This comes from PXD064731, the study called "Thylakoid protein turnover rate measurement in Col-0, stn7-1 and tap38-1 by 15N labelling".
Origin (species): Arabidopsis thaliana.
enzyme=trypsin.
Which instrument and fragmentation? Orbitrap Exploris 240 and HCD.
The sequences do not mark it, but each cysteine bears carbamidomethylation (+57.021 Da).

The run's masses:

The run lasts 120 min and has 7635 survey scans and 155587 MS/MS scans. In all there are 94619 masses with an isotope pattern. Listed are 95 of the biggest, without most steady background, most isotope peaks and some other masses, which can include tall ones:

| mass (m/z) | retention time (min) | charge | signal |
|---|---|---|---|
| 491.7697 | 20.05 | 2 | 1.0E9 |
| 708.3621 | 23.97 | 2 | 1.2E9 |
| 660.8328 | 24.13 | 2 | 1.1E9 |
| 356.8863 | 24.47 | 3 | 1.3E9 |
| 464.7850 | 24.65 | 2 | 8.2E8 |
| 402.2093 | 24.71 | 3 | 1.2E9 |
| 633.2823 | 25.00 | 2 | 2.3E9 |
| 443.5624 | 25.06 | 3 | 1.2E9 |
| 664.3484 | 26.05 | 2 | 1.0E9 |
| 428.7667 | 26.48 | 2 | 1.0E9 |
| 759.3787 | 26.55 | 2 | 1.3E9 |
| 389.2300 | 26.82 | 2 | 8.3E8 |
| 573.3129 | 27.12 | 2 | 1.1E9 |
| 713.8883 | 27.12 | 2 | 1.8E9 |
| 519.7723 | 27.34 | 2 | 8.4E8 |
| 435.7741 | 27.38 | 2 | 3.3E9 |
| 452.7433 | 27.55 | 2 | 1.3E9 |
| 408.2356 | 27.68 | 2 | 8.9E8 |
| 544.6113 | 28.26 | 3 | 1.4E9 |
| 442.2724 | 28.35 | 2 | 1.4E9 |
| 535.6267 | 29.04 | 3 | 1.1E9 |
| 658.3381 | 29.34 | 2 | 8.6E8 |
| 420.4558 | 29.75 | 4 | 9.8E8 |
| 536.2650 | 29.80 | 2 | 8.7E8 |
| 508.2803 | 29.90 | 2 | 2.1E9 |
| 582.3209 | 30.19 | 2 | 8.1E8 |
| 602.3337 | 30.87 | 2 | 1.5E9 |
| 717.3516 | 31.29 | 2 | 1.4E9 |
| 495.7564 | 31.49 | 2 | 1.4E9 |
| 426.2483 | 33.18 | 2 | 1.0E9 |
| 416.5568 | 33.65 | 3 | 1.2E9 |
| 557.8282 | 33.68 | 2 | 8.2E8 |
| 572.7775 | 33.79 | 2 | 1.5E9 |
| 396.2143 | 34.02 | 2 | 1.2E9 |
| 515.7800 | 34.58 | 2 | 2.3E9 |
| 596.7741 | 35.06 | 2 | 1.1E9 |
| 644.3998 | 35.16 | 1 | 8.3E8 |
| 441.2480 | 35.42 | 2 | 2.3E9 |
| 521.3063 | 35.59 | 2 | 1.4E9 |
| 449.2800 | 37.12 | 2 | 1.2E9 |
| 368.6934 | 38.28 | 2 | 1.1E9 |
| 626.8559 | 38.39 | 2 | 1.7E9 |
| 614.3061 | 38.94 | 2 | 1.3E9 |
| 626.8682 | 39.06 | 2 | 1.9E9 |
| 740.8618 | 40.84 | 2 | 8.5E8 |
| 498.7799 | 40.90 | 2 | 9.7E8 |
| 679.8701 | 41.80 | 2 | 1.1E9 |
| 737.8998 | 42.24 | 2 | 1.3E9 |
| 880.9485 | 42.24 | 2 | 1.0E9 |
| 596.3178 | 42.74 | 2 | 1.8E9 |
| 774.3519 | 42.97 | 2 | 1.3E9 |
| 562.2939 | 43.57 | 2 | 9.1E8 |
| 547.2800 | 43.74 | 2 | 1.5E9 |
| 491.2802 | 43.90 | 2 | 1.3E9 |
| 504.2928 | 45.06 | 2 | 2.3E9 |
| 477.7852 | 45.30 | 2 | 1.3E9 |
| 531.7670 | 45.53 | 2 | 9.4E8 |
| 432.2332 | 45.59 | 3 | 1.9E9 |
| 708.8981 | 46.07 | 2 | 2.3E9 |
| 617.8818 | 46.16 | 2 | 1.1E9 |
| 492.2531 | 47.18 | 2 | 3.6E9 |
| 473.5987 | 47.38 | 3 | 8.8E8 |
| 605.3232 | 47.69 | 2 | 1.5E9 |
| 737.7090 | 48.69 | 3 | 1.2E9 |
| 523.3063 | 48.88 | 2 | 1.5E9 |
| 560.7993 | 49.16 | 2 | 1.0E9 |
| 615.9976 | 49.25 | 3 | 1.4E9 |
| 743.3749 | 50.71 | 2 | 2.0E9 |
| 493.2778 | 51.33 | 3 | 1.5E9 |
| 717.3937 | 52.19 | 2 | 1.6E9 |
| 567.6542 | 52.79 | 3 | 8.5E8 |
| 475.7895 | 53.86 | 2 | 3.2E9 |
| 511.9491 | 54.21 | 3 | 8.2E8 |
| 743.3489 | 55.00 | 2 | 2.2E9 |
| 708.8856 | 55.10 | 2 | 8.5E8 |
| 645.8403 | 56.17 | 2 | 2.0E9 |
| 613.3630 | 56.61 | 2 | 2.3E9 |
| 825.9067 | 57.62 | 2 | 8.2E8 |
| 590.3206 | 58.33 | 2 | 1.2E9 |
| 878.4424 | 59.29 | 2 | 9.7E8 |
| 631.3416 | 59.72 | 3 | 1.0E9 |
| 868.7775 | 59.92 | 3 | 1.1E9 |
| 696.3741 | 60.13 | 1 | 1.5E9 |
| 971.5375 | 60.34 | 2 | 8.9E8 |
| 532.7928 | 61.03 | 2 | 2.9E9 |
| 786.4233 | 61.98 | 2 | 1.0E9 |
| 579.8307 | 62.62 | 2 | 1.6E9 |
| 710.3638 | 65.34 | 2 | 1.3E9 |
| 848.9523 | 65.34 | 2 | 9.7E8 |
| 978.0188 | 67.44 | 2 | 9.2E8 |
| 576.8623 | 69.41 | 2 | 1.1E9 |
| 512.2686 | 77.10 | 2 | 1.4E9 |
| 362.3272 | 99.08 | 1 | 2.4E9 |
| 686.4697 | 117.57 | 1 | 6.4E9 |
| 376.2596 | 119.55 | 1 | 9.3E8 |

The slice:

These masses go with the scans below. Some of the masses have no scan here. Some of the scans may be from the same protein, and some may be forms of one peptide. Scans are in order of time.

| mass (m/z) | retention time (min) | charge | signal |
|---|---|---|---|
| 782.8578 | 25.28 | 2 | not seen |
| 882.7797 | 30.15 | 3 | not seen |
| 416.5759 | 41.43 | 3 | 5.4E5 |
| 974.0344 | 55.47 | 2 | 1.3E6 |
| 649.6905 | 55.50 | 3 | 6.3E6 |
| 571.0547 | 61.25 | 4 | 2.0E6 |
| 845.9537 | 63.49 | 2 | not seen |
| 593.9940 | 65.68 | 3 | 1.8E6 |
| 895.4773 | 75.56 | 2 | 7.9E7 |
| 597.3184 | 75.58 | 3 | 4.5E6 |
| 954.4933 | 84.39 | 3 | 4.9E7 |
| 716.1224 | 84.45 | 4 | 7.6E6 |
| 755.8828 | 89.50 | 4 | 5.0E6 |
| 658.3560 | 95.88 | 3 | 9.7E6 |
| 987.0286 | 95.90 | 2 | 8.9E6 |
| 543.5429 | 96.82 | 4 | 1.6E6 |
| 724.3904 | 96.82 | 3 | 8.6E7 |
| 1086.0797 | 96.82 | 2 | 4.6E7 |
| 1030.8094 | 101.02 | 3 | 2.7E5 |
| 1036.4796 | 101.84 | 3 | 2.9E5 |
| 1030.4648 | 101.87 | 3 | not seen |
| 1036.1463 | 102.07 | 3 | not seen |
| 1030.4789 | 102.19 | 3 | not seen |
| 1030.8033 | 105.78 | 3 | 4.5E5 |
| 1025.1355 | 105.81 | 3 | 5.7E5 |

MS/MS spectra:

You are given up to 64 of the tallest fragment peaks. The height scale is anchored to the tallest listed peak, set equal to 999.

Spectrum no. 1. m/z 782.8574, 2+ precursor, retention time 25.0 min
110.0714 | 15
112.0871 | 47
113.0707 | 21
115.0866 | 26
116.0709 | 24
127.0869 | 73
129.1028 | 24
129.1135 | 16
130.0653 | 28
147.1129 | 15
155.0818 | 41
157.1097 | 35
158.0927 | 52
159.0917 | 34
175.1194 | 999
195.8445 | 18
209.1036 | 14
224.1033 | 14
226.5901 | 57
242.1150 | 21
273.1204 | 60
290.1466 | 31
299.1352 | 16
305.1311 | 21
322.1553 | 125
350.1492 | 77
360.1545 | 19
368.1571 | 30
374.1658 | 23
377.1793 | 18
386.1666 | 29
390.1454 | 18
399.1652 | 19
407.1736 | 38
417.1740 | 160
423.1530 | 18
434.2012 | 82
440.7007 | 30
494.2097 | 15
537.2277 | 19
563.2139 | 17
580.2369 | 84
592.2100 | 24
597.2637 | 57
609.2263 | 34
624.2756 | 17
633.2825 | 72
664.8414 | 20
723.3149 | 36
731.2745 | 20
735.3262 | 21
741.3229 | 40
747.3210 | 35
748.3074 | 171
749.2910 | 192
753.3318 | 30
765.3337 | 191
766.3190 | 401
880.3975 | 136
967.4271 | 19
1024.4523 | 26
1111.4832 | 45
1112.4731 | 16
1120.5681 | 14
Interpreted peaks: none
Candidate peptides: none found

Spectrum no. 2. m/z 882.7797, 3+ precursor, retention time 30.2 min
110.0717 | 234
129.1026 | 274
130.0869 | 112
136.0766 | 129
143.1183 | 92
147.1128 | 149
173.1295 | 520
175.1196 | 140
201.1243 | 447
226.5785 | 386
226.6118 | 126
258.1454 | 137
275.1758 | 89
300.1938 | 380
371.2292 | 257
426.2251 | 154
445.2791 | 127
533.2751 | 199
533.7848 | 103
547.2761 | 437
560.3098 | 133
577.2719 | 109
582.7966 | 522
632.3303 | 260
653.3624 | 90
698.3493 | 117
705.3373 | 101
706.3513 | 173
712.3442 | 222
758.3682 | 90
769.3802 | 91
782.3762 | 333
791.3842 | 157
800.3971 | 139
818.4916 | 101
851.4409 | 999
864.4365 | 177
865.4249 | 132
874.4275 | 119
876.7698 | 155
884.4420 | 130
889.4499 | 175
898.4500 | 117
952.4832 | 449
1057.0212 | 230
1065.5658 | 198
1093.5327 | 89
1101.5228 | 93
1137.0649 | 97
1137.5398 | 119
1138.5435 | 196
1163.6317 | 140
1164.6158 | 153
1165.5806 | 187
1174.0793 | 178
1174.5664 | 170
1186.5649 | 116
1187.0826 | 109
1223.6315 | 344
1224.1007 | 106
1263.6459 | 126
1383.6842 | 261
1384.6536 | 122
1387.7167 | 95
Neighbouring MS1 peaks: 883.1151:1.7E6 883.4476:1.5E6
Interpreted peaks:
- 147.11: y1
- 275.18: y2
- 445.28: y4
- 560.31: y5
- 851.44: y8
- 426.23: y8^2
- 952.48: y9
- 1065.57: y10
- 1223.63: y12
- 1383.68: y13
- 874.43: y17^2
- 1057.02: y20^2
- 1138.54: y21^2
- 1174.08: y22^2
- 201.12: b2
- 300.19: b3
- 371.23: b4
- 800.40: b7
- 1093.53: b10
- 547.28: b10^2
- 582.80: b11^2
- 1263.65: b12
- 632.33: b12^2
- 712.34: b13^2
- 791.38: b15^2
- 898.45: b17^2
- 1101.52: b21^2
- 1186.56: b23^2
- 129.10: y1-18
- 130.09: y1-17
- 258.15: y2-17
- 865.42: y17-18^2
- 782.38: b7-18
- 889.45: b17-18^2
- 173.13: a2
- 876.77: precursor-18^3
- 577.27: internal PGHDAV
- 110.07: immonium H
- 136.08: immonium Y
Candidate peptides: {"SLVAYHEVGHAVCGTLTPGHDAVQK": "99%"}
Protein: ATP-dependent zinc metalloprotease FTSH 2, chloroplastic (FTSH2, O80860)

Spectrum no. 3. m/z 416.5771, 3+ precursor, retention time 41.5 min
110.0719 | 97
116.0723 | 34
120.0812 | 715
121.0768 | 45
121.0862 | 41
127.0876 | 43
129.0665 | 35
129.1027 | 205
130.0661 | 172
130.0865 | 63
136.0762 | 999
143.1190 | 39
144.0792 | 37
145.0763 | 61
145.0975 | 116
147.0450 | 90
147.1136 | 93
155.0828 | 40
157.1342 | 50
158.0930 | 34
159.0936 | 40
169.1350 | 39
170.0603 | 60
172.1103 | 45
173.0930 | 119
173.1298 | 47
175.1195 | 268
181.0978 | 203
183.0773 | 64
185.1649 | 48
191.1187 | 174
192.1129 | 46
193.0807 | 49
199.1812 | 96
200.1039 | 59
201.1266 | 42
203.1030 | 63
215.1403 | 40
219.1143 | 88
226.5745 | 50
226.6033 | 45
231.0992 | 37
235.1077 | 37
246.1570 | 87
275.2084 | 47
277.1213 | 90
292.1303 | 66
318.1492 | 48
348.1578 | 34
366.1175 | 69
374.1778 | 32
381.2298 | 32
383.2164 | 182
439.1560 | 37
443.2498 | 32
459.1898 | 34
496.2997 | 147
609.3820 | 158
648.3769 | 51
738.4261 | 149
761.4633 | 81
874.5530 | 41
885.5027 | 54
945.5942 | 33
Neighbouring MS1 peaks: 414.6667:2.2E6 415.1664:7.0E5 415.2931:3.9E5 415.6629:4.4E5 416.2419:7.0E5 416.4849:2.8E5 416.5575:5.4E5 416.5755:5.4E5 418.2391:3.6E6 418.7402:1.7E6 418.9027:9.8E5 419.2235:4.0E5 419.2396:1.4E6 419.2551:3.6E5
Interpreted peaks:
- 147.11: y1
- 275.21: y2
- 648.38: y5
- 761.46: y6
- 381.23: y6^2
- 874.55: y7
- 945.59: y8
- 173.09: b2
- 129.10: y1-18
- 130.09: y1-17
- 155.08: b2-18
- 145.10: a2
Candidate peptides: {"ATEALLEMLKK with an M+1 precursor": "90%"}
Protein: Pentatricopeptide repeat-containing protein At4g35850, mitochondrial (At4g35850, Q8VYR5)

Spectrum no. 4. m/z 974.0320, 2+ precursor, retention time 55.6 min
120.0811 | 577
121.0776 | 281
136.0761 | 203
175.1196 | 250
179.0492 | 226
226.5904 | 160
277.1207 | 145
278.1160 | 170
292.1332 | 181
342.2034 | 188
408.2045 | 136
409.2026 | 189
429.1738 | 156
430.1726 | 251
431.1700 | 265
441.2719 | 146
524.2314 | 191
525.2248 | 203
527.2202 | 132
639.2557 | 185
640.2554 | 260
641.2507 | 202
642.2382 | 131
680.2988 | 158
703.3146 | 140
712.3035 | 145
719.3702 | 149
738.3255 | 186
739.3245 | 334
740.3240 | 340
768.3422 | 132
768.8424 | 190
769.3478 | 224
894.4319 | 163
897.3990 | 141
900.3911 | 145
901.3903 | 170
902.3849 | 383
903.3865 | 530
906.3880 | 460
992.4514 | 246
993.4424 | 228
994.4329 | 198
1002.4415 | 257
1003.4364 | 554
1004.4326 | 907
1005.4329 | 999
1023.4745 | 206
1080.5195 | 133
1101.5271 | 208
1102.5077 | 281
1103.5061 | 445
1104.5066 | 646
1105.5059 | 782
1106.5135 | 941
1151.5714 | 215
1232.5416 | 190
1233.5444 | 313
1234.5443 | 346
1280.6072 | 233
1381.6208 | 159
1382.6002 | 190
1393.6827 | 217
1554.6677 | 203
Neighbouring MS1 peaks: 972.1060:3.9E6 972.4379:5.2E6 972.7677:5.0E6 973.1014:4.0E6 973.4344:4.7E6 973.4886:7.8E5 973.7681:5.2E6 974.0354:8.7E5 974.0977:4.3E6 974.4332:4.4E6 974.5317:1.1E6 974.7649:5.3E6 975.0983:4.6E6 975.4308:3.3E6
Interpreted peaks:
- 175.12: y1
- 680.30: y6
- 894.43: y8
- 1023.47: y9
- 1151.57: y10
- 1280.61: y11
- 1393.68: y12
- 342.20: b3
- 441.27: b4
- 120.08: immonium F
Candidate peptides: {"LVEVLLEKETIGGDEFR": "90%"}
Protein: ATP-dependent zinc metalloprotease FTSH 2, chloroplastic (FTSH2, O80860)

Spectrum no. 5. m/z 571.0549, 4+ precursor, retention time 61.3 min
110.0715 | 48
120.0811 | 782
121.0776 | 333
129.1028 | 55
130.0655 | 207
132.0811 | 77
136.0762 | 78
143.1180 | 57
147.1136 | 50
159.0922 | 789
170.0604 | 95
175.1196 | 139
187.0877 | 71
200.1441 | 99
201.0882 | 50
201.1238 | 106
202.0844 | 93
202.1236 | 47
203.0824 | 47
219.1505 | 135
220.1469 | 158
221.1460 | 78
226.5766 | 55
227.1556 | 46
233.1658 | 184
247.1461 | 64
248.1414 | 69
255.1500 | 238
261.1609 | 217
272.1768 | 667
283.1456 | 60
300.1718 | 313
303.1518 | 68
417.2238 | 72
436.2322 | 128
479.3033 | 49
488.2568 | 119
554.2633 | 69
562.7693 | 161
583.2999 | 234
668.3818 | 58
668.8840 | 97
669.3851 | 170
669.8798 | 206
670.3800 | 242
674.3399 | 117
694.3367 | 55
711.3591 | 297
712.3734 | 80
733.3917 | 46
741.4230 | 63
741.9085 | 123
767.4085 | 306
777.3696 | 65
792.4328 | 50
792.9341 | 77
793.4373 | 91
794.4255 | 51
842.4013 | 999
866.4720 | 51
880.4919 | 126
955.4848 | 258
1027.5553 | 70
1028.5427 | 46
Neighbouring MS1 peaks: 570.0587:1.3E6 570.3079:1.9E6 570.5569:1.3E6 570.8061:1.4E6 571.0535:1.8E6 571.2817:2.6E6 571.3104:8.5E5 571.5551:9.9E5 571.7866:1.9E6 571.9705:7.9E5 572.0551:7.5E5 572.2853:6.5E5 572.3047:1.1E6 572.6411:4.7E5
Interpreted peaks: none
Candidate peptides: no confident match
Part of the spectrum fits: WLMQFGGFR, charge 2, m/z 571.28; its peaks: y1 175.12, b2 300.17, y4 436.23, y5 583.30, y6 711.36, y7 842.40, y8 955.48

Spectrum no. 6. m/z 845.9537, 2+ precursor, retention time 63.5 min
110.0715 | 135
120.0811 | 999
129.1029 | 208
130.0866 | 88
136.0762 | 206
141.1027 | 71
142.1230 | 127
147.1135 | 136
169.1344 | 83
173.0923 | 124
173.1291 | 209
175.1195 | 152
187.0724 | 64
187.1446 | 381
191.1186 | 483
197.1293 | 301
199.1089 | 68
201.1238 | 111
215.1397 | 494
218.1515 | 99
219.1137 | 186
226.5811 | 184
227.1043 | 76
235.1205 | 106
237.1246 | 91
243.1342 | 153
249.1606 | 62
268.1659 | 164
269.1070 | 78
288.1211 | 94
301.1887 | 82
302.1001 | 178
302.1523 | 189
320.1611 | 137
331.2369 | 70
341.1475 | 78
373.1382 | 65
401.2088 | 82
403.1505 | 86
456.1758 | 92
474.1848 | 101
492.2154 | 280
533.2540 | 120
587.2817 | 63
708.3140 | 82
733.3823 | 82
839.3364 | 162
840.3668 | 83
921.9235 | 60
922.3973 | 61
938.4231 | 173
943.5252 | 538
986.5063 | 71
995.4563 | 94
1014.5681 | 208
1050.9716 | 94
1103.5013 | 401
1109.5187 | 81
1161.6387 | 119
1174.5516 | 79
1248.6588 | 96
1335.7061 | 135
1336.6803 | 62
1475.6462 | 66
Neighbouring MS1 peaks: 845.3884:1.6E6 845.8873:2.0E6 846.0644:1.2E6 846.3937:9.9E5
Interpreted peaks:
- 175.12: y1
- 733.38: y7
- 943.53: y9
- 1014.57: y10
- 1161.64: y11
- 1248.66: y12
- 1335.71: y13
- 243.13: b2
- 215.14: a2
- 268.17: internal PLG
- 120.08: immonium F
Candidate peptides: {"EILSSFAPLGEATISR": "99%"}
Protein: Transcription regulator (NOT1, F4HVV6)

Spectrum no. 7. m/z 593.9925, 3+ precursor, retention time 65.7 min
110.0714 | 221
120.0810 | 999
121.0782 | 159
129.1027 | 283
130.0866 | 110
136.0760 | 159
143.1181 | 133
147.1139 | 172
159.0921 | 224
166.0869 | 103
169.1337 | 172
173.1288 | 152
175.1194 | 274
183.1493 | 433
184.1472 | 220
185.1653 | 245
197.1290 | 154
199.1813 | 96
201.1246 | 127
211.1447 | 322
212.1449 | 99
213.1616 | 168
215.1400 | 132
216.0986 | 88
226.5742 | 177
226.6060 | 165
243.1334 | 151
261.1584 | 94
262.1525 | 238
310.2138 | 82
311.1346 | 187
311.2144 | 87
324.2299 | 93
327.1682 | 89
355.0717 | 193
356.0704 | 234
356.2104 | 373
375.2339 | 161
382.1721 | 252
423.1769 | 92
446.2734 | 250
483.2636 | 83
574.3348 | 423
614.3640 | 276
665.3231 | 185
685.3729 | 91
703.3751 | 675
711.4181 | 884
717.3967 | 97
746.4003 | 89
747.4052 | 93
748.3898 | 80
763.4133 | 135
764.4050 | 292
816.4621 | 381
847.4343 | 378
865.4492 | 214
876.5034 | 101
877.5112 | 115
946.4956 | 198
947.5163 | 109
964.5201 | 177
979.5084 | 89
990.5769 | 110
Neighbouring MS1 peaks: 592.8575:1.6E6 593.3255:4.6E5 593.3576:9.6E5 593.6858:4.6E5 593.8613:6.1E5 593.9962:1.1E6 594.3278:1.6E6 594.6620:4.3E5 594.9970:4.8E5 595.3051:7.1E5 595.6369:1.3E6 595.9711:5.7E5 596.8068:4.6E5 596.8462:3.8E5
Interpreted peaks:
- 175.12: y1
- 262.15: y2
- 375.23: y3
- 446.27: y4
- 574.33: y5
- 703.38: y6
- 816.46: y7
- 665.32: b6
- 764.41: b7
- 865.45: b8
- 964.52: b9
- 685.37: y6-18
- 746.40: b7-18
- 847.43: b8-18
- 946.50: b9-18
- 110.07: immonium H
Candidate peptides: {"STHPELVTVIEQALSR": "99%"}
Protein: Transcription regulator (NOT1, F4HVV6)

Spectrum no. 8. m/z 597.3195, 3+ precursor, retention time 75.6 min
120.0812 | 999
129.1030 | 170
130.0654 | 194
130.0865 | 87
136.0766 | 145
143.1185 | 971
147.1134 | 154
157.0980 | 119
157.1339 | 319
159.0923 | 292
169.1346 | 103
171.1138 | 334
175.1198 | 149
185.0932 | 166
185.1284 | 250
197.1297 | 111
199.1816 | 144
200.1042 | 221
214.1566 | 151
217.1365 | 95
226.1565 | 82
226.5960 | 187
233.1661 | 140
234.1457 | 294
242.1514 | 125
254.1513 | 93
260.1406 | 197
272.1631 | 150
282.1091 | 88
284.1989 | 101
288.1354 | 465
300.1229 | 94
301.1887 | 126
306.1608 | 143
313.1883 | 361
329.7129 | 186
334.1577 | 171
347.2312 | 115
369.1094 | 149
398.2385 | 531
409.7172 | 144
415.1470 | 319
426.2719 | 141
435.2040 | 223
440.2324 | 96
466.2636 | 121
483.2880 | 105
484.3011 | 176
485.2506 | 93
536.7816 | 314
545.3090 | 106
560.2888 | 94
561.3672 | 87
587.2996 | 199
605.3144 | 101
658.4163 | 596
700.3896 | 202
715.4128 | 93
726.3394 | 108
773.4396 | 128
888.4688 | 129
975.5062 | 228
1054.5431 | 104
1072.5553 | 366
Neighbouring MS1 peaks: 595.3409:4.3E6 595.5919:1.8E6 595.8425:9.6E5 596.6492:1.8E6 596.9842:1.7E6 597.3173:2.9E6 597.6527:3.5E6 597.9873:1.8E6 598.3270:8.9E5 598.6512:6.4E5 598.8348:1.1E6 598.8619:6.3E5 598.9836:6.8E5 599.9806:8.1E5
Interpreted peaks:
- 147.11: y1
- 234.15: y2
- 347.23: y3
- 561.37: y5
- 658.42: y6
- 329.71: y6^2
- 773.44: y7
- 888.47: y8
- 975.51: y9
- 1072.56: y10
- 536.78: y10^2
- 171.11: b2
- 272.16: b3
- 605.31: b5
- 129.10: y1-18
- 130.09: y1-17
- 1054.54: y10-18
- 254.15: b3-18
- 440.23: b4-18
- 587.30: b5-18
- 700.39: b6-18
- 143.12: a2
- 157.10: internal PS-28
- 185.09: internal PS
- 260.14: internal TW-28
- 282.11: internal PSD-18
- 288.14: internal TW
- 300.12: internal PSD
- 306.16: internal WF-28
- 334.16: internal WF
- 415.15: internal PSDD
- 435.20: internal TWF
- 120.08: immonium F
- 159.09: immonium W
Candidate peptides: {"GLTWFIPSDDPTLISK": "99%"}
Protein: ATP-dependent zinc metalloprotease FTSH 2, chloroplastic (FTSH2, O80860) (or a close relative)

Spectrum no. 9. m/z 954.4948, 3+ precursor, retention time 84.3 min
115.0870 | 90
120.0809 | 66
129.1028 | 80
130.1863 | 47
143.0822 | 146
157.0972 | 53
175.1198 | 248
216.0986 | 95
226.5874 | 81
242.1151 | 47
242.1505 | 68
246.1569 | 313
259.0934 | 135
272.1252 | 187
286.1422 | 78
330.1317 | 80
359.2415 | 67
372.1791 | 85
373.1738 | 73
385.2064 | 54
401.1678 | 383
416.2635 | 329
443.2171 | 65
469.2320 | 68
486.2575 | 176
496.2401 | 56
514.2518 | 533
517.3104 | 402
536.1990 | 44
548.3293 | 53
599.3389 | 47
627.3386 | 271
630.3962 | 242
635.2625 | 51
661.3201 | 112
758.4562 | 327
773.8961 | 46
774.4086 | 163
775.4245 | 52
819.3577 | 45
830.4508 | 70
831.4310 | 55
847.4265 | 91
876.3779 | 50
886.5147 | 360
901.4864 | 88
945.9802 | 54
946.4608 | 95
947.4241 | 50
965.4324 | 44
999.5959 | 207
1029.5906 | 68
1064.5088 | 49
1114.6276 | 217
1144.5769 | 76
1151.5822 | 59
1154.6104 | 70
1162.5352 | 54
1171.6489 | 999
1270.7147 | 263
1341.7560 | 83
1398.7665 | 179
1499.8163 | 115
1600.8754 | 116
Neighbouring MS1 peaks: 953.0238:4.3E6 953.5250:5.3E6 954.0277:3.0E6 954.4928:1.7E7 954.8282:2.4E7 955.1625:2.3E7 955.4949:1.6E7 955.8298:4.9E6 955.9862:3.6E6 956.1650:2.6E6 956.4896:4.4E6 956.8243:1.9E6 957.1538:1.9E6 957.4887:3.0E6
Interpreted peaks:
- 175.12: y1
- 246.16: y2
- 359.24: y3
- 416.26: y4
- 517.31: y5
- 630.40: y6
- 758.46: y7
- 886.51: y8
- 999.60: y9
- 1114.63: y10
- 1171.65: y11
- 1270.71: y12
- 1341.76: y13
- 1398.77: y14
- 1499.82: y15
- 1600.88: y16
- 143.08: b2
- 272.13: b3
- 401.17: b4
- 514.25: b5
- 627.34: b6
- 774.41: b7
- 831.43: b8
- 946.46: b9
- 1162.54: b11
- 496.24: b5-18
- 115.09: a2
- 373.17: a4
- 486.26: a5
- 599.34: a6
- 129.10: internal VG-28
- 157.10: internal VG
- 242.15: internal LQ
- 259.09: internal EE
- 286.14: internal GDL
- 330.13: internal AEE
- 372.18: internal EEI
- 443.22: internal AEEI
- 120.08: immonium F
Candidate peptides: {"AAEEIIFGDSEVTTGAVGDLQQITGLAR": "99%"}
Protein: ATP-dependent zinc metalloprotease FTSH 2, chloroplastic (FTSH2, O80860)

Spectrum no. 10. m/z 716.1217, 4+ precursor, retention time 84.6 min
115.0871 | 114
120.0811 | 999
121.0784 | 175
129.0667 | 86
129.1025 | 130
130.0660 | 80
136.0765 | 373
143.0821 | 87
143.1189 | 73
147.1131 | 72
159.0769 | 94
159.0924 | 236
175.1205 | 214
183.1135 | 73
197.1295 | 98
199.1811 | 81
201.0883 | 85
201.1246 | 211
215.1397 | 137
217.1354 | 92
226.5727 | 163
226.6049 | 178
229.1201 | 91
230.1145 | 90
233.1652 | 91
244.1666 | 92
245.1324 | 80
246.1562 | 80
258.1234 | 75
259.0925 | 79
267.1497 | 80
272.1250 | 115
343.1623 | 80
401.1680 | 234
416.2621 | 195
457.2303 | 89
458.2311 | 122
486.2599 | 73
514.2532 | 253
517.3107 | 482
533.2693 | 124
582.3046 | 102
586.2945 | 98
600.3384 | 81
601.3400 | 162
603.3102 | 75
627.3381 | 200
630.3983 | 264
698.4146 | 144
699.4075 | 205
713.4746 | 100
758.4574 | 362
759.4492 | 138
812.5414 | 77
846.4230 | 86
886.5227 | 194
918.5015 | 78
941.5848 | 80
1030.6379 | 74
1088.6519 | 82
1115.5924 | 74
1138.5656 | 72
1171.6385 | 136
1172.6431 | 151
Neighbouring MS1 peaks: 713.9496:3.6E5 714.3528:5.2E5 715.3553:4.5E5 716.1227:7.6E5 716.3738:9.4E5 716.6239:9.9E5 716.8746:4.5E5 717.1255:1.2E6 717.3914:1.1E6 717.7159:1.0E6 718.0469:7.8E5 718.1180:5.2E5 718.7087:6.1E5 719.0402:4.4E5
The same neutral mass as scan 9, in a different charge state and at about the same time. Shared peaks include that scan's y1, y2, y4, y5, y6, y7, y8 and y11.
Interpreted peaks:
- 175.12: y1
- 246.16: y2
- 416.26: y4
- 517.31: y5
- 630.40: y6
- 758.46: y7
- 886.52: y8
- 1171.64: y11
- 143.08: b2
- 272.13: b3
- 401.17: b4
- 514.25: b5
- 627.34: b6
- 115.09: a2
- 486.26: a5
- 129.07: internal GA
- 159.08: internal TG
- 183.11: internal VT-18
- 197.13: internal IT-18
- 201.09: internal AE
- 201.12: internal VT
- 215.14: internal IT
- 229.12: internal EV
- 230.11: internal TGA
- 259.09: internal EE
- 343.16: internal AVGD
- 120.08: immonium F
- 1172.64: y11 13C
Candidate peptides: {"AAEEIIFGDSEVTTGAVGDLQQITGLAR": "90%"}
Protein: ATP-dependent zinc metalloprotease FTSH 2, chloroplastic (FTSH2, O80860)

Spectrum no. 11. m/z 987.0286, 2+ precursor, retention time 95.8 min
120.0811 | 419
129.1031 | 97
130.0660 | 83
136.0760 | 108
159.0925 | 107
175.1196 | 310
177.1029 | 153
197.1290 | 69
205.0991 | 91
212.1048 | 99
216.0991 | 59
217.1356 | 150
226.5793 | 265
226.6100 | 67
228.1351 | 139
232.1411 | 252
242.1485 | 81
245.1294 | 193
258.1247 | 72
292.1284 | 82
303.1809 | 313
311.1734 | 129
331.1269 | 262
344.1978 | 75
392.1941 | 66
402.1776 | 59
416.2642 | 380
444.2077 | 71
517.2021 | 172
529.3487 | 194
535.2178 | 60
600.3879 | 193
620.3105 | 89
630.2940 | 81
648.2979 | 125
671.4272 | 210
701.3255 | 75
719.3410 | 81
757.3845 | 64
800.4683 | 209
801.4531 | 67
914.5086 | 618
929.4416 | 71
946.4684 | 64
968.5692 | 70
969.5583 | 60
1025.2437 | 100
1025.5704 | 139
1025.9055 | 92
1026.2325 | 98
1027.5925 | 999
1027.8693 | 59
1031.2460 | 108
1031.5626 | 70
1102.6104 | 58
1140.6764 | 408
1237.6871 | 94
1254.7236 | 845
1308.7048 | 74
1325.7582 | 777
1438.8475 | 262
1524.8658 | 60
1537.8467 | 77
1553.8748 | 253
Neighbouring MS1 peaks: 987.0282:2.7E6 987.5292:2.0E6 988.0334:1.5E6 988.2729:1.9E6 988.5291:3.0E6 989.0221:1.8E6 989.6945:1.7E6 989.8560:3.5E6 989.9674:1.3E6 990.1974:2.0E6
Interpreted peaks:
- 175.12: y1
- 232.14: y2
- 303.18: y3
- 416.26: y4
- 529.35: y5
- 600.39: y6
- 671.43: y7
- 800.47: y8
- 914.51: y9
- 1027.59: y10
- 1140.68: y11
- 1254.72: y12
- 1325.76: y13
- 1438.85: y14
- 1553.87: y15
- 205.10: b2
- 292.13: b3
- 535.22: b6
- 648.30: b7
- 719.34: b8
- 946.47: b10
- 1237.69: y12-17
- 402.18: b5-18
- 517.20: b6-18
- 630.29: b7-18
- 701.33: b8-18
- 929.44: b10-17
- 177.10: a2
- 620.31: a7
- 216.10: internal SGA
- 228.14: internal NL
- 331.13: internal SGAD
- 120.08: immonium F
Candidate peptides: {"GFSGADLANLLNEAAILAGR": "99%"}
Protein: ATP-dependent zinc metalloprotease FTSH 2, chloroplastic (FTSH2, O80860) (or a close relative)

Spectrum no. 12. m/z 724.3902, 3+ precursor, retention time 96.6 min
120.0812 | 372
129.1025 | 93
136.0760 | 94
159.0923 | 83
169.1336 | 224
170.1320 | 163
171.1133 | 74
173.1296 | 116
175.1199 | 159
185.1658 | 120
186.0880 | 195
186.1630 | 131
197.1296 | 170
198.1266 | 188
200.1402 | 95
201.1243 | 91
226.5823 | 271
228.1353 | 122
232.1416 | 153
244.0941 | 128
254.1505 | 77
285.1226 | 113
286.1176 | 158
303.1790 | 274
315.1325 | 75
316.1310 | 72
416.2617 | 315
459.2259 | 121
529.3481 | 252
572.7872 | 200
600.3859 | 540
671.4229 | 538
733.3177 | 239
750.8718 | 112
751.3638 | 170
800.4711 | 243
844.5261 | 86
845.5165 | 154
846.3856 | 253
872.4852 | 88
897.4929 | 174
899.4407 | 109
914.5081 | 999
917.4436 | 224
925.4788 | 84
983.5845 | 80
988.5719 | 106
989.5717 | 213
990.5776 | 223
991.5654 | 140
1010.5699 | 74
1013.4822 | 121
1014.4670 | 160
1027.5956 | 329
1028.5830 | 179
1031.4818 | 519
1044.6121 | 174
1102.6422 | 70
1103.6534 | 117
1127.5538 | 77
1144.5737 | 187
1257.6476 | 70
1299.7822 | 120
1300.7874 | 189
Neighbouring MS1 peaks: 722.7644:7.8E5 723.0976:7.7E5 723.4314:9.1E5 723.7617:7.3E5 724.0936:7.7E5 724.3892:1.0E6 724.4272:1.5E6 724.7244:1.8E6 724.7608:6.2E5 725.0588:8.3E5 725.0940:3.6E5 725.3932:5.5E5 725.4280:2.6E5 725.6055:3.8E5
Relative to scan 11, the neutral mass is about 198.11 Da heavier. Shared peaks include that scan's y3, y4, y5, y6, y7, y8, y9 and y10. Moved by the same mass: that scan's b6 to 733.32 (b8 here), b8 to 917.44 (b10 here), b10 to 1144.57 (b12 here).
Interpreted peaks:
- 175.12: y1
- 232.14: y2
- 303.18: y3
- 416.26: y4
- 529.35: y5
- 600.39: y6
- 671.42: y7
- 800.47: y8
- 914.51: y9
- 1027.60: y10
- 733.32: b8
- 917.44: b10
- 1031.48: b11
- 1144.57: b12
- 1257.65: b13
- 1010.57: y10-17
- 1013.48: b11-18
- 1014.47: b11-17
- 171.11: a2
- 228.14: a3
- 186.09: internal AN
- 244.09: internal NE
- 315.13: internal NEA
- 120.08: immonium F
Candidate peptides: {"TPGFSGADLANLLNEAAILAGR": "99%"}
Protein: ATP-dependent zinc metalloprotease FTSH 2, chloroplastic (FTSH2, O80860) (or a close relative)

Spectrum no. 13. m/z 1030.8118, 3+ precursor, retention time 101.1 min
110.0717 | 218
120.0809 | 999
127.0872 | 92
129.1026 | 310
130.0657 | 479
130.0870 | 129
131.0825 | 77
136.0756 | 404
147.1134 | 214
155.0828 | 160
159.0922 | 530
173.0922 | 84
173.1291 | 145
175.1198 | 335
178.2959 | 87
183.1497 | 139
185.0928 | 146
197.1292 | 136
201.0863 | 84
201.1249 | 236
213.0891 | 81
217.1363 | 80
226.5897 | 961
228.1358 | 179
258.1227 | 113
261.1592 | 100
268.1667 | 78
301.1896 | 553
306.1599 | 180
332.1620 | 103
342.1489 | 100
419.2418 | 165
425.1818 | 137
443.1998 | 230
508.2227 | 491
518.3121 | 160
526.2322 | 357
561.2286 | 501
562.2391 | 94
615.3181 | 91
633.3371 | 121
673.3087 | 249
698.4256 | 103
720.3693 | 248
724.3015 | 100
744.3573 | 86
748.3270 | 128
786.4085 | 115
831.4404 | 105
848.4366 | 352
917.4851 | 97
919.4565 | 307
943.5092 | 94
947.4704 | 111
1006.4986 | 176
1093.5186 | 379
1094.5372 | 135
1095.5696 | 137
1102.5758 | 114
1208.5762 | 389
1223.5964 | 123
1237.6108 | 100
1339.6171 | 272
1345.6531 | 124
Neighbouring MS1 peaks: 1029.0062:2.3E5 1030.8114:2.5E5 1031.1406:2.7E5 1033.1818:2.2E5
Interpreted peaks:
- 175.12: y1
- 306.16: y2
- 419.24: y3
- 518.31: y4
- 633.34: y5
- 720.37: y6
- 848.44: y7
- 919.46: y8
- 1006.50: y9
- 1093.52: y10
- 1208.58: y11
- 1339.62: y12
- 615.32: y5-18
- 342.15: b3-17
- 443.20: b4-17
- 748.33: b7-17
- 268.17: internal IGP
- 332.16: internal MVT
- 120.08: immonium F
- 159.09: immonium W
Candidate peptides: {"QMVTTFGMSDIGPWSLMDSSAQSDVIMR": "90%"}
Protein: ATP-dependent zinc metalloprotease FTSH 2, chloroplastic (FTSH2, O80860)

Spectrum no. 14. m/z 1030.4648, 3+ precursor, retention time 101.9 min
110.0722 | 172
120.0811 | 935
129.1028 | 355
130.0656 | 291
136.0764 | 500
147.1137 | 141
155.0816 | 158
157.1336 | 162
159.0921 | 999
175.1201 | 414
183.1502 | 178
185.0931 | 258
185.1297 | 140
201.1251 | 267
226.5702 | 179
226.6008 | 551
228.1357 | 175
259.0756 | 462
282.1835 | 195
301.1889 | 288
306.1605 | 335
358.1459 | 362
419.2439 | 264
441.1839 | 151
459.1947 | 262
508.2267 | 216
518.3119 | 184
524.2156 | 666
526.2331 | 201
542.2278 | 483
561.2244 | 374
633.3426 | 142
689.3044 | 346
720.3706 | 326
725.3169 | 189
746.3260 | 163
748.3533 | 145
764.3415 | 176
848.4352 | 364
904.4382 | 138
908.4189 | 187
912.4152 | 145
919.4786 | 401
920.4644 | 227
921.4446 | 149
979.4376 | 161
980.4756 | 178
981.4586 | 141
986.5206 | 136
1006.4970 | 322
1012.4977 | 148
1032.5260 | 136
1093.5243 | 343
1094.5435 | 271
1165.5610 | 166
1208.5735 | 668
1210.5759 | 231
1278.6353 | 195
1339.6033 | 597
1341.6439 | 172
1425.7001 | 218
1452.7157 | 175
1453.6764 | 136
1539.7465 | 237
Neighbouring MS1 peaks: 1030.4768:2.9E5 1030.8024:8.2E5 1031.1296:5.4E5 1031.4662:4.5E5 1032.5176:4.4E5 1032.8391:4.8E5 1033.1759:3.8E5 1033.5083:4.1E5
Compared with scan 13, this peptide measures about 1.04 Da lighter. Recurring here: that scan's y4, y5, y6, y7, y9, y10, y11 and y12.
Interpreted peaks:
- 175.12: y1
- 306.16: y2
- 419.24: y3
- 518.31: y4
- 633.34: y5
- 720.37: y6
- 848.44: y7
- 919.48: y8
- 1006.50: y9
- 1093.52: y10
- 1208.57: y11
- 1339.60: y12
- 259.08: b2
- 358.15: b3
- 459.19: b4
- 764.34: b7
- 441.18: b4-18
- 542.23: b5-18
- 689.30: b6-18
- 746.33: b7-18
- 155.08: internal GP
- 201.13: internal VT
- 120.08: immonium F
- 159.09: immonium W
Candidate peptides: {"[Gln->pyro-Glu]-QM[Oxidation]VTTFGMSDIGPWSLMDSSAQSDVIMR": "99%"}
Protein: ATP-dependent zinc metalloprotease FTSH 2, chloroplastic (FTSH2, O80860)

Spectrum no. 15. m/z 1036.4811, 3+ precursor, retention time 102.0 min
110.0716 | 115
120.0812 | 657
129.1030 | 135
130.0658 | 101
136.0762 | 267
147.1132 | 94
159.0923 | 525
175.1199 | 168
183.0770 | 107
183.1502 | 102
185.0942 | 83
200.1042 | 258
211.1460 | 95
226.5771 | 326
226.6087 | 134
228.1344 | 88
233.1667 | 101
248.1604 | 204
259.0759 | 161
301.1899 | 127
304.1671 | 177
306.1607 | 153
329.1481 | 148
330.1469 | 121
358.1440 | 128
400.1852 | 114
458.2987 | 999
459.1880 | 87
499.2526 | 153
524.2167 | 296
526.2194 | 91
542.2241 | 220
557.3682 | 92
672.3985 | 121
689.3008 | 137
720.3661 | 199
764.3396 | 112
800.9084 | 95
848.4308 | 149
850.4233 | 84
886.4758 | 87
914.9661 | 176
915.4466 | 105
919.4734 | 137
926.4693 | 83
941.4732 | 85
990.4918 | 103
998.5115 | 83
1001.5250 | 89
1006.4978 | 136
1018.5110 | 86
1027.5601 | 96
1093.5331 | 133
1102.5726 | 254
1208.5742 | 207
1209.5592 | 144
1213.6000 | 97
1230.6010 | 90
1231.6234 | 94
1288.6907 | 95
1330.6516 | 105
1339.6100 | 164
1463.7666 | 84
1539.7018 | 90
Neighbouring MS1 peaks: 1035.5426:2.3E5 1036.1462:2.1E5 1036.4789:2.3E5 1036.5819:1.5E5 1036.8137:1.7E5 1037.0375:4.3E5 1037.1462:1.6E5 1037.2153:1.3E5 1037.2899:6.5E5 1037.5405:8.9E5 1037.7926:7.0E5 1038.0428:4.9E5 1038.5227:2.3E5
Interpreted peaks:
- 175.12: y1
- 306.16: y2
- 720.37: y6
- 848.43: y7
- 919.47: y8
- 1006.50: y9
- 1093.53: y10
- 1208.57: y11
- 1339.61: y12
- 1539.70: y14
- 259.08: b2-17
- 358.14: b3-17
- 459.19: b4-17
- 764.34: b7-17
- 120.08: immonium F
- 159.09: immonium W
Candidate peptides: {"QM[Oxidation]VTTFGMSDIGPWSLMDSSAQSDVIMR with an M+1 precursor": "90%"}
Protein: ATP-dependent zinc metalloprotease FTSH 2, chloroplastic (FTSH2, O80860)

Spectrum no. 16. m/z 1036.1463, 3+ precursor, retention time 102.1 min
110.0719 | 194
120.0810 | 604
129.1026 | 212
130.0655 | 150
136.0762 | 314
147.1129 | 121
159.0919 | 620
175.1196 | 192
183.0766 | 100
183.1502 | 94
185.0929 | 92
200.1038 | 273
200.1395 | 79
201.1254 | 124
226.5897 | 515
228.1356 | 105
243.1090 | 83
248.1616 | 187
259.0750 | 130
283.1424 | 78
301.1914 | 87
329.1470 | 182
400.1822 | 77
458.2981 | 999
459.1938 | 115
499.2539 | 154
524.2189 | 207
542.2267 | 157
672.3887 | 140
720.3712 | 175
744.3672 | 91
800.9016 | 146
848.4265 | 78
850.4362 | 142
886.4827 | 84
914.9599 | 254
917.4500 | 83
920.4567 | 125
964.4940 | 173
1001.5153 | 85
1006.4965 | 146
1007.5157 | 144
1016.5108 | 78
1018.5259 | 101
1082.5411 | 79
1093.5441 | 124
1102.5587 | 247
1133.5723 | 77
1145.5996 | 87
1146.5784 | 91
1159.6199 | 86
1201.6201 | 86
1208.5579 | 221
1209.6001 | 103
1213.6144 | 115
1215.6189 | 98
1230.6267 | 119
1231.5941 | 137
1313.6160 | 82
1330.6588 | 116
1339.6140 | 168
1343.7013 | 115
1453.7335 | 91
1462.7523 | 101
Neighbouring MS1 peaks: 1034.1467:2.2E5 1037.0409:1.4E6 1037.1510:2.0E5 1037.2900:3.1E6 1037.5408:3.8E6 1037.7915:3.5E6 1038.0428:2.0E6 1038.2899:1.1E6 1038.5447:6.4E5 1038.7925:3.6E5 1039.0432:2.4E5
Against scan 13, this peptide measures about 16.00 Da heavier. The peaks in common include that scan's y1, y6, y7, y9, y11 and y12.
Interpreted peaks:
- 175.12: y1
- 720.37: y6
- 848.43: y7
- 1006.50: y9
- 1093.54: y10
- 1208.56: y11
- 1339.61: y12
- 259.08: b2-17
- 459.19: b4-17
- 120.08: immonium F
- 159.09: immonium W
Candidate peptides: {"QM[Oxidation]VTTFGMSDIGPWSLMDSSAQSDVIMR": "85%"}
Protein: ATP-dependent zinc metalloprotease FTSH 2, chloroplastic (FTSH2, O80860)
Likely also present: AQEAVVNGRPFSETLVEVLYNINEQLQTDDVDVPLTK, charge 4, m/z 1036.79; its peaks: y1 147.11, b2 200.10, y2 248.16, b3 329.15, b4 400.18, y4 458.30, b5 499.25, y6 672.39, y8 886.48, y9 1001.52, y10 1102.56, y11 1230.63, y12 1343.70

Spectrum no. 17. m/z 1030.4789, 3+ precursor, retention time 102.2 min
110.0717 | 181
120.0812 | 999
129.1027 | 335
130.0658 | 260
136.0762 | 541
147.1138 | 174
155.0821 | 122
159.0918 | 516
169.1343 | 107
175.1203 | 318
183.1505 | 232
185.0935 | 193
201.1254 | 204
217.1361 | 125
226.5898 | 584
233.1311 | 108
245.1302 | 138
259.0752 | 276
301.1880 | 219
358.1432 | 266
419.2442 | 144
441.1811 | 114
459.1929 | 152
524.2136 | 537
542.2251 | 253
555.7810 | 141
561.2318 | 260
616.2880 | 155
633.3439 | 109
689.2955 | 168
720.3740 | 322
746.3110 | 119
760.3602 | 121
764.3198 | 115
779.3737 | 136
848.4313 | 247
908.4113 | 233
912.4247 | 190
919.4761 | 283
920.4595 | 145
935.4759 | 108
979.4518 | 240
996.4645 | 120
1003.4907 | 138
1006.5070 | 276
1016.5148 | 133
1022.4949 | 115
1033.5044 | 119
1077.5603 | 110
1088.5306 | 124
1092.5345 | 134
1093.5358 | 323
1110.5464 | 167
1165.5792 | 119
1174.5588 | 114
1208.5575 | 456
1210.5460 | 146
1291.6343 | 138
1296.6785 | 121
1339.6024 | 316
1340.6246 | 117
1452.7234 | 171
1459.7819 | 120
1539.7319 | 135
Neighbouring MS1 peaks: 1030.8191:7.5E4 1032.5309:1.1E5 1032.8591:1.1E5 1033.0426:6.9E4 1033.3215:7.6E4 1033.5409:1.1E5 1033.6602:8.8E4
The same precursor as scan 14 and at about the same time. Shared peaks include that scan's y5, y6, y7, y8, y9, y10, y11 and y12.
Interpreted peaks:
- 175.12: y1
- 419.24: y3
- 633.34: y5
- 720.37: y6
- 848.43: y7
- 919.48: y8
- 1006.51: y9
- 1093.54: y10
- 1208.56: y11
- 1339.60: y12
- 1539.73: y14
- 259.08: b2
- 358.14: b3
- 459.19: b4
- 764.32: b7
- 441.18: b4-18
- 542.23: b5-18
- 689.30: b6-18
- 746.31: b7-18
- 155.08: internal GP
- 201.13: internal VT
- 120.08: immonium F
- 159.09: immonium W
Candidate peptides: {"[Gln->pyro-Glu]-QM[Oxidation]VTTFGMSDIGPWSLMDSSAQSDVIMR": "90%"}
Protein: ATP-dependent zinc metalloprotease FTSH 2, chloroplastic (FTSH2, O80860)

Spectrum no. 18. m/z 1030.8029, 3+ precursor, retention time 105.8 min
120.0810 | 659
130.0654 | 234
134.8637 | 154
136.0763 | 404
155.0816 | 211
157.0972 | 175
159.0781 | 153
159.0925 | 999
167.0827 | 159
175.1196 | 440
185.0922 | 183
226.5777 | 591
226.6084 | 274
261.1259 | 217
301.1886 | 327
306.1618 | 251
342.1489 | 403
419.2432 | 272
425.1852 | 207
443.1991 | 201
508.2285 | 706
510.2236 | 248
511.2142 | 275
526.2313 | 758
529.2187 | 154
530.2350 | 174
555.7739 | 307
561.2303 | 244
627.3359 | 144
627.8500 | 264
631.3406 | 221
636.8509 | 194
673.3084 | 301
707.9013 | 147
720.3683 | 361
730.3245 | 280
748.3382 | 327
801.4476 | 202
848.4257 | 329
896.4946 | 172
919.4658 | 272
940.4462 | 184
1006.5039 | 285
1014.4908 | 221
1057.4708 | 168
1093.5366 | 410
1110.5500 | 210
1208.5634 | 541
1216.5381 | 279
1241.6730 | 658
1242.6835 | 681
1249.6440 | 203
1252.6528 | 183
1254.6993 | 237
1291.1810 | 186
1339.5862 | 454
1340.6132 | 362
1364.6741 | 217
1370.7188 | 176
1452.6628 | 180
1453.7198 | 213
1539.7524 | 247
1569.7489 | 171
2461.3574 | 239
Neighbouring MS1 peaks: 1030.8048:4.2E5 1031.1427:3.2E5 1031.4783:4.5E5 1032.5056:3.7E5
Same precursor as scan 13, but 5 min later. Recurring here: scan 13's y2, y3, y6, y7, y8, y9, y10 and y11.
Interpreted peaks:
- 175.12: y1
- 306.16: y2
- 419.24: y3
- 720.37: y6
- 848.43: y7
- 919.47: y8
- 1006.50: y9
- 1093.54: y10
- 1208.56: y11
- 1339.59: y12
- 1452.66: y13
- 940.45: y17^2
- 342.15: b3-17
- 443.20: b4-17
- 748.34: b7-17
- 730.32: internal PWSLMD
- 120.08: immonium F
- 159.09: immonium W
Candidate peptides: {"QMVTTFGMSDIGPWSLMDSSAQSDVIMR": "90%"}
Protein: ATP-dependent zinc metalloprotease FTSH 2, chloroplastic (FTSH2, O80860)

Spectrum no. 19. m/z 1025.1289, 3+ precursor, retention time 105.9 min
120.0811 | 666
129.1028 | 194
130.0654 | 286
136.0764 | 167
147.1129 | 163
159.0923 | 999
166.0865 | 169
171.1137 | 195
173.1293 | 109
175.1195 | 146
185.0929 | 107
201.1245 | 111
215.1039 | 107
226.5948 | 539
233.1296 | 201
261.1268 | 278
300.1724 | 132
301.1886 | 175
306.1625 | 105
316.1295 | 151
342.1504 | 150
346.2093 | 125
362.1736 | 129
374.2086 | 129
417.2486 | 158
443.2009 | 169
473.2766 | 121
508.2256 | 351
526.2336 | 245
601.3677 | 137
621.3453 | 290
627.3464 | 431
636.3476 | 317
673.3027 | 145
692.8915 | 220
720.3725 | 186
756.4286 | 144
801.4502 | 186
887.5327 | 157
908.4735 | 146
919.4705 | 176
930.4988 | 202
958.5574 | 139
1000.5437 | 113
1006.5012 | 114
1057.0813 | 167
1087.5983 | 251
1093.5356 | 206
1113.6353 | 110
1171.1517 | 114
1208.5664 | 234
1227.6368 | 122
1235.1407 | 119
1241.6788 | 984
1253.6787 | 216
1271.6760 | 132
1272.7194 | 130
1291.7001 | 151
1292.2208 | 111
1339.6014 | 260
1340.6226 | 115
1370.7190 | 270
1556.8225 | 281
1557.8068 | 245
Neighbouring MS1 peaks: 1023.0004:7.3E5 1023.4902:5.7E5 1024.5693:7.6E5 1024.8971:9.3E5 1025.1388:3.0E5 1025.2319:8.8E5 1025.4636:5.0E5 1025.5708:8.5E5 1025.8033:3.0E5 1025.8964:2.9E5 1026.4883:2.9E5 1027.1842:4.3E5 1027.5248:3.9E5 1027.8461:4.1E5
Relative to scan 14, the neutral mass is about 16.01 Da lighter. Recurring here: scan 14's y1, y2, y6, y8, y9, y10, y11 and y12.
Interpreted peaks:
- 175.12: y1
- 306.16: y2
- 720.37: y6
- 919.47: y8
- 1006.50: y9
- 1093.54: y10
- 1208.57: y11
- 1339.60: y12
- 342.15: b3
- 443.20: b4
- 526.23: b5-18
- 673.30: b6-18
- 120.08: immonium F
- 159.09: immonium W
Candidate peptides: {"[Gln->pyro-Glu]-QMVTTFGMSDIGPWSLMDSSAQSDVIMR": "90%"}
Protein: ATP-dependent zinc metalloprotease FTSH 2, chloroplastic (FTSH2, O80860)

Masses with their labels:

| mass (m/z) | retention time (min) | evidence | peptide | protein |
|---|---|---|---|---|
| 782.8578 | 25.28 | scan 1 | no label | - |
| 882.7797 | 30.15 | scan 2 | SLVAYHEVGHAVCGTLTPGHDAVQK | FTSH2 |
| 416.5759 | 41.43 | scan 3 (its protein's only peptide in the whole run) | ATEALLEMLKK with an M+1 precursor | At4g35850 (rests on one peptide) |
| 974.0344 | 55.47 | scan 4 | LVEVLLEKETIGGDEFR | FTSH2 |
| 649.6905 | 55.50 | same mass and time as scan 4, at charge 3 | LVEVLLEKETIGGDEFR | FTSH2 |
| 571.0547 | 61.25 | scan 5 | no label | - |
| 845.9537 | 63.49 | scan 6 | EILSSFAPLGEATISR | NOT1 |
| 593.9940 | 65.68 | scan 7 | STHPELVTVIEQALSR | NOT1 |
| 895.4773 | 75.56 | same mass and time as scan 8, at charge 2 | GLTWFIPSDDPTLISK | FTSH2 (or a close relative) |
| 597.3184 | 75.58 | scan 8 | GLTWFIPSDDPTLISK | FTSH2 (or a close relative) |
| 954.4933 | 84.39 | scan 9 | AAEEIIFGDSEVTTGAVGDLQQITGLAR | FTSH2 |
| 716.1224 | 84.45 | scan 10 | AAEEIIFGDSEVTTGAVGDLQQITGLAR | FTSH2 |
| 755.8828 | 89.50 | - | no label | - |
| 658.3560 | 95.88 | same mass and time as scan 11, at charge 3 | GFSGADLANLLNEAAILAGR | FTSH2 (or a close relative) |
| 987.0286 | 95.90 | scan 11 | GFSGADLANLLNEAAILAGR | FTSH2 (or a close relative) |
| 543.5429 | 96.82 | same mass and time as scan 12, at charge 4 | TPGFSGADLANLLNEAAILAGR | FTSH2 (or a close relative) |
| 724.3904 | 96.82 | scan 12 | TPGFSGADLANLLNEAAILAGR | FTSH2 (or a close relative) |
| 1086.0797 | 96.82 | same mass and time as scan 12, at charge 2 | TPGFSGADLANLLNEAAILAGR | FTSH2 (or a close relative) |
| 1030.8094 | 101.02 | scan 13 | QMVTTFGMSDIGPWSLMDSSAQSDVIMR | FTSH2 |
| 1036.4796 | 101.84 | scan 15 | QM[Oxidation]VTTFGMSDIGPWSLMDSSAQSDVIMR with an M+1 precursor | FTSH2 |
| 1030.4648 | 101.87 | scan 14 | [Gln->pyro-Glu]-QM[Oxidation]VTTFGMSDIGPWSLMDSSAQSDVIMR | FTSH2 |
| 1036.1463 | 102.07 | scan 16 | QM[Oxidation]VTTFGMSDIGPWSLMDSSAQSDVIMR | FTSH2 |
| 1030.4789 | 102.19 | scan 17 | [Gln->pyro-Glu]-QM[Oxidation]VTTFGMSDIGPWSLMDSSAQSDVIMR | FTSH2 |
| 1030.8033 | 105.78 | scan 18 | QMVTTFGMSDIGPWSLMDSSAQSDVIMR | FTSH2 |
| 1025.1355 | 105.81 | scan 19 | [Gln->pyro-Glu]-QMVTTFGMSDIGPWSLMDSSAQSDVIMR | FTSH2 |

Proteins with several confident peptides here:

- Scans 2, 4, 8, 9, 10, 11, 12, 13, 14, 15, 16, 17, 18 and 19: 7 peptides of ATP-dependent zinc metalloprotease FTSH 2, chloroplastic (FTSH2, O80860). These scans cover residues 428-449, 483-507, 518-533, 548-603 and 647-663 of its 695 residues. 3 of the peptides could also come from a close relative.
- Scans 6 and 7: 2 peptides of Transcription regulator (NOT1, F4HVV6). These scans cover residues 306-321 and 856-871 of its 2431 residues.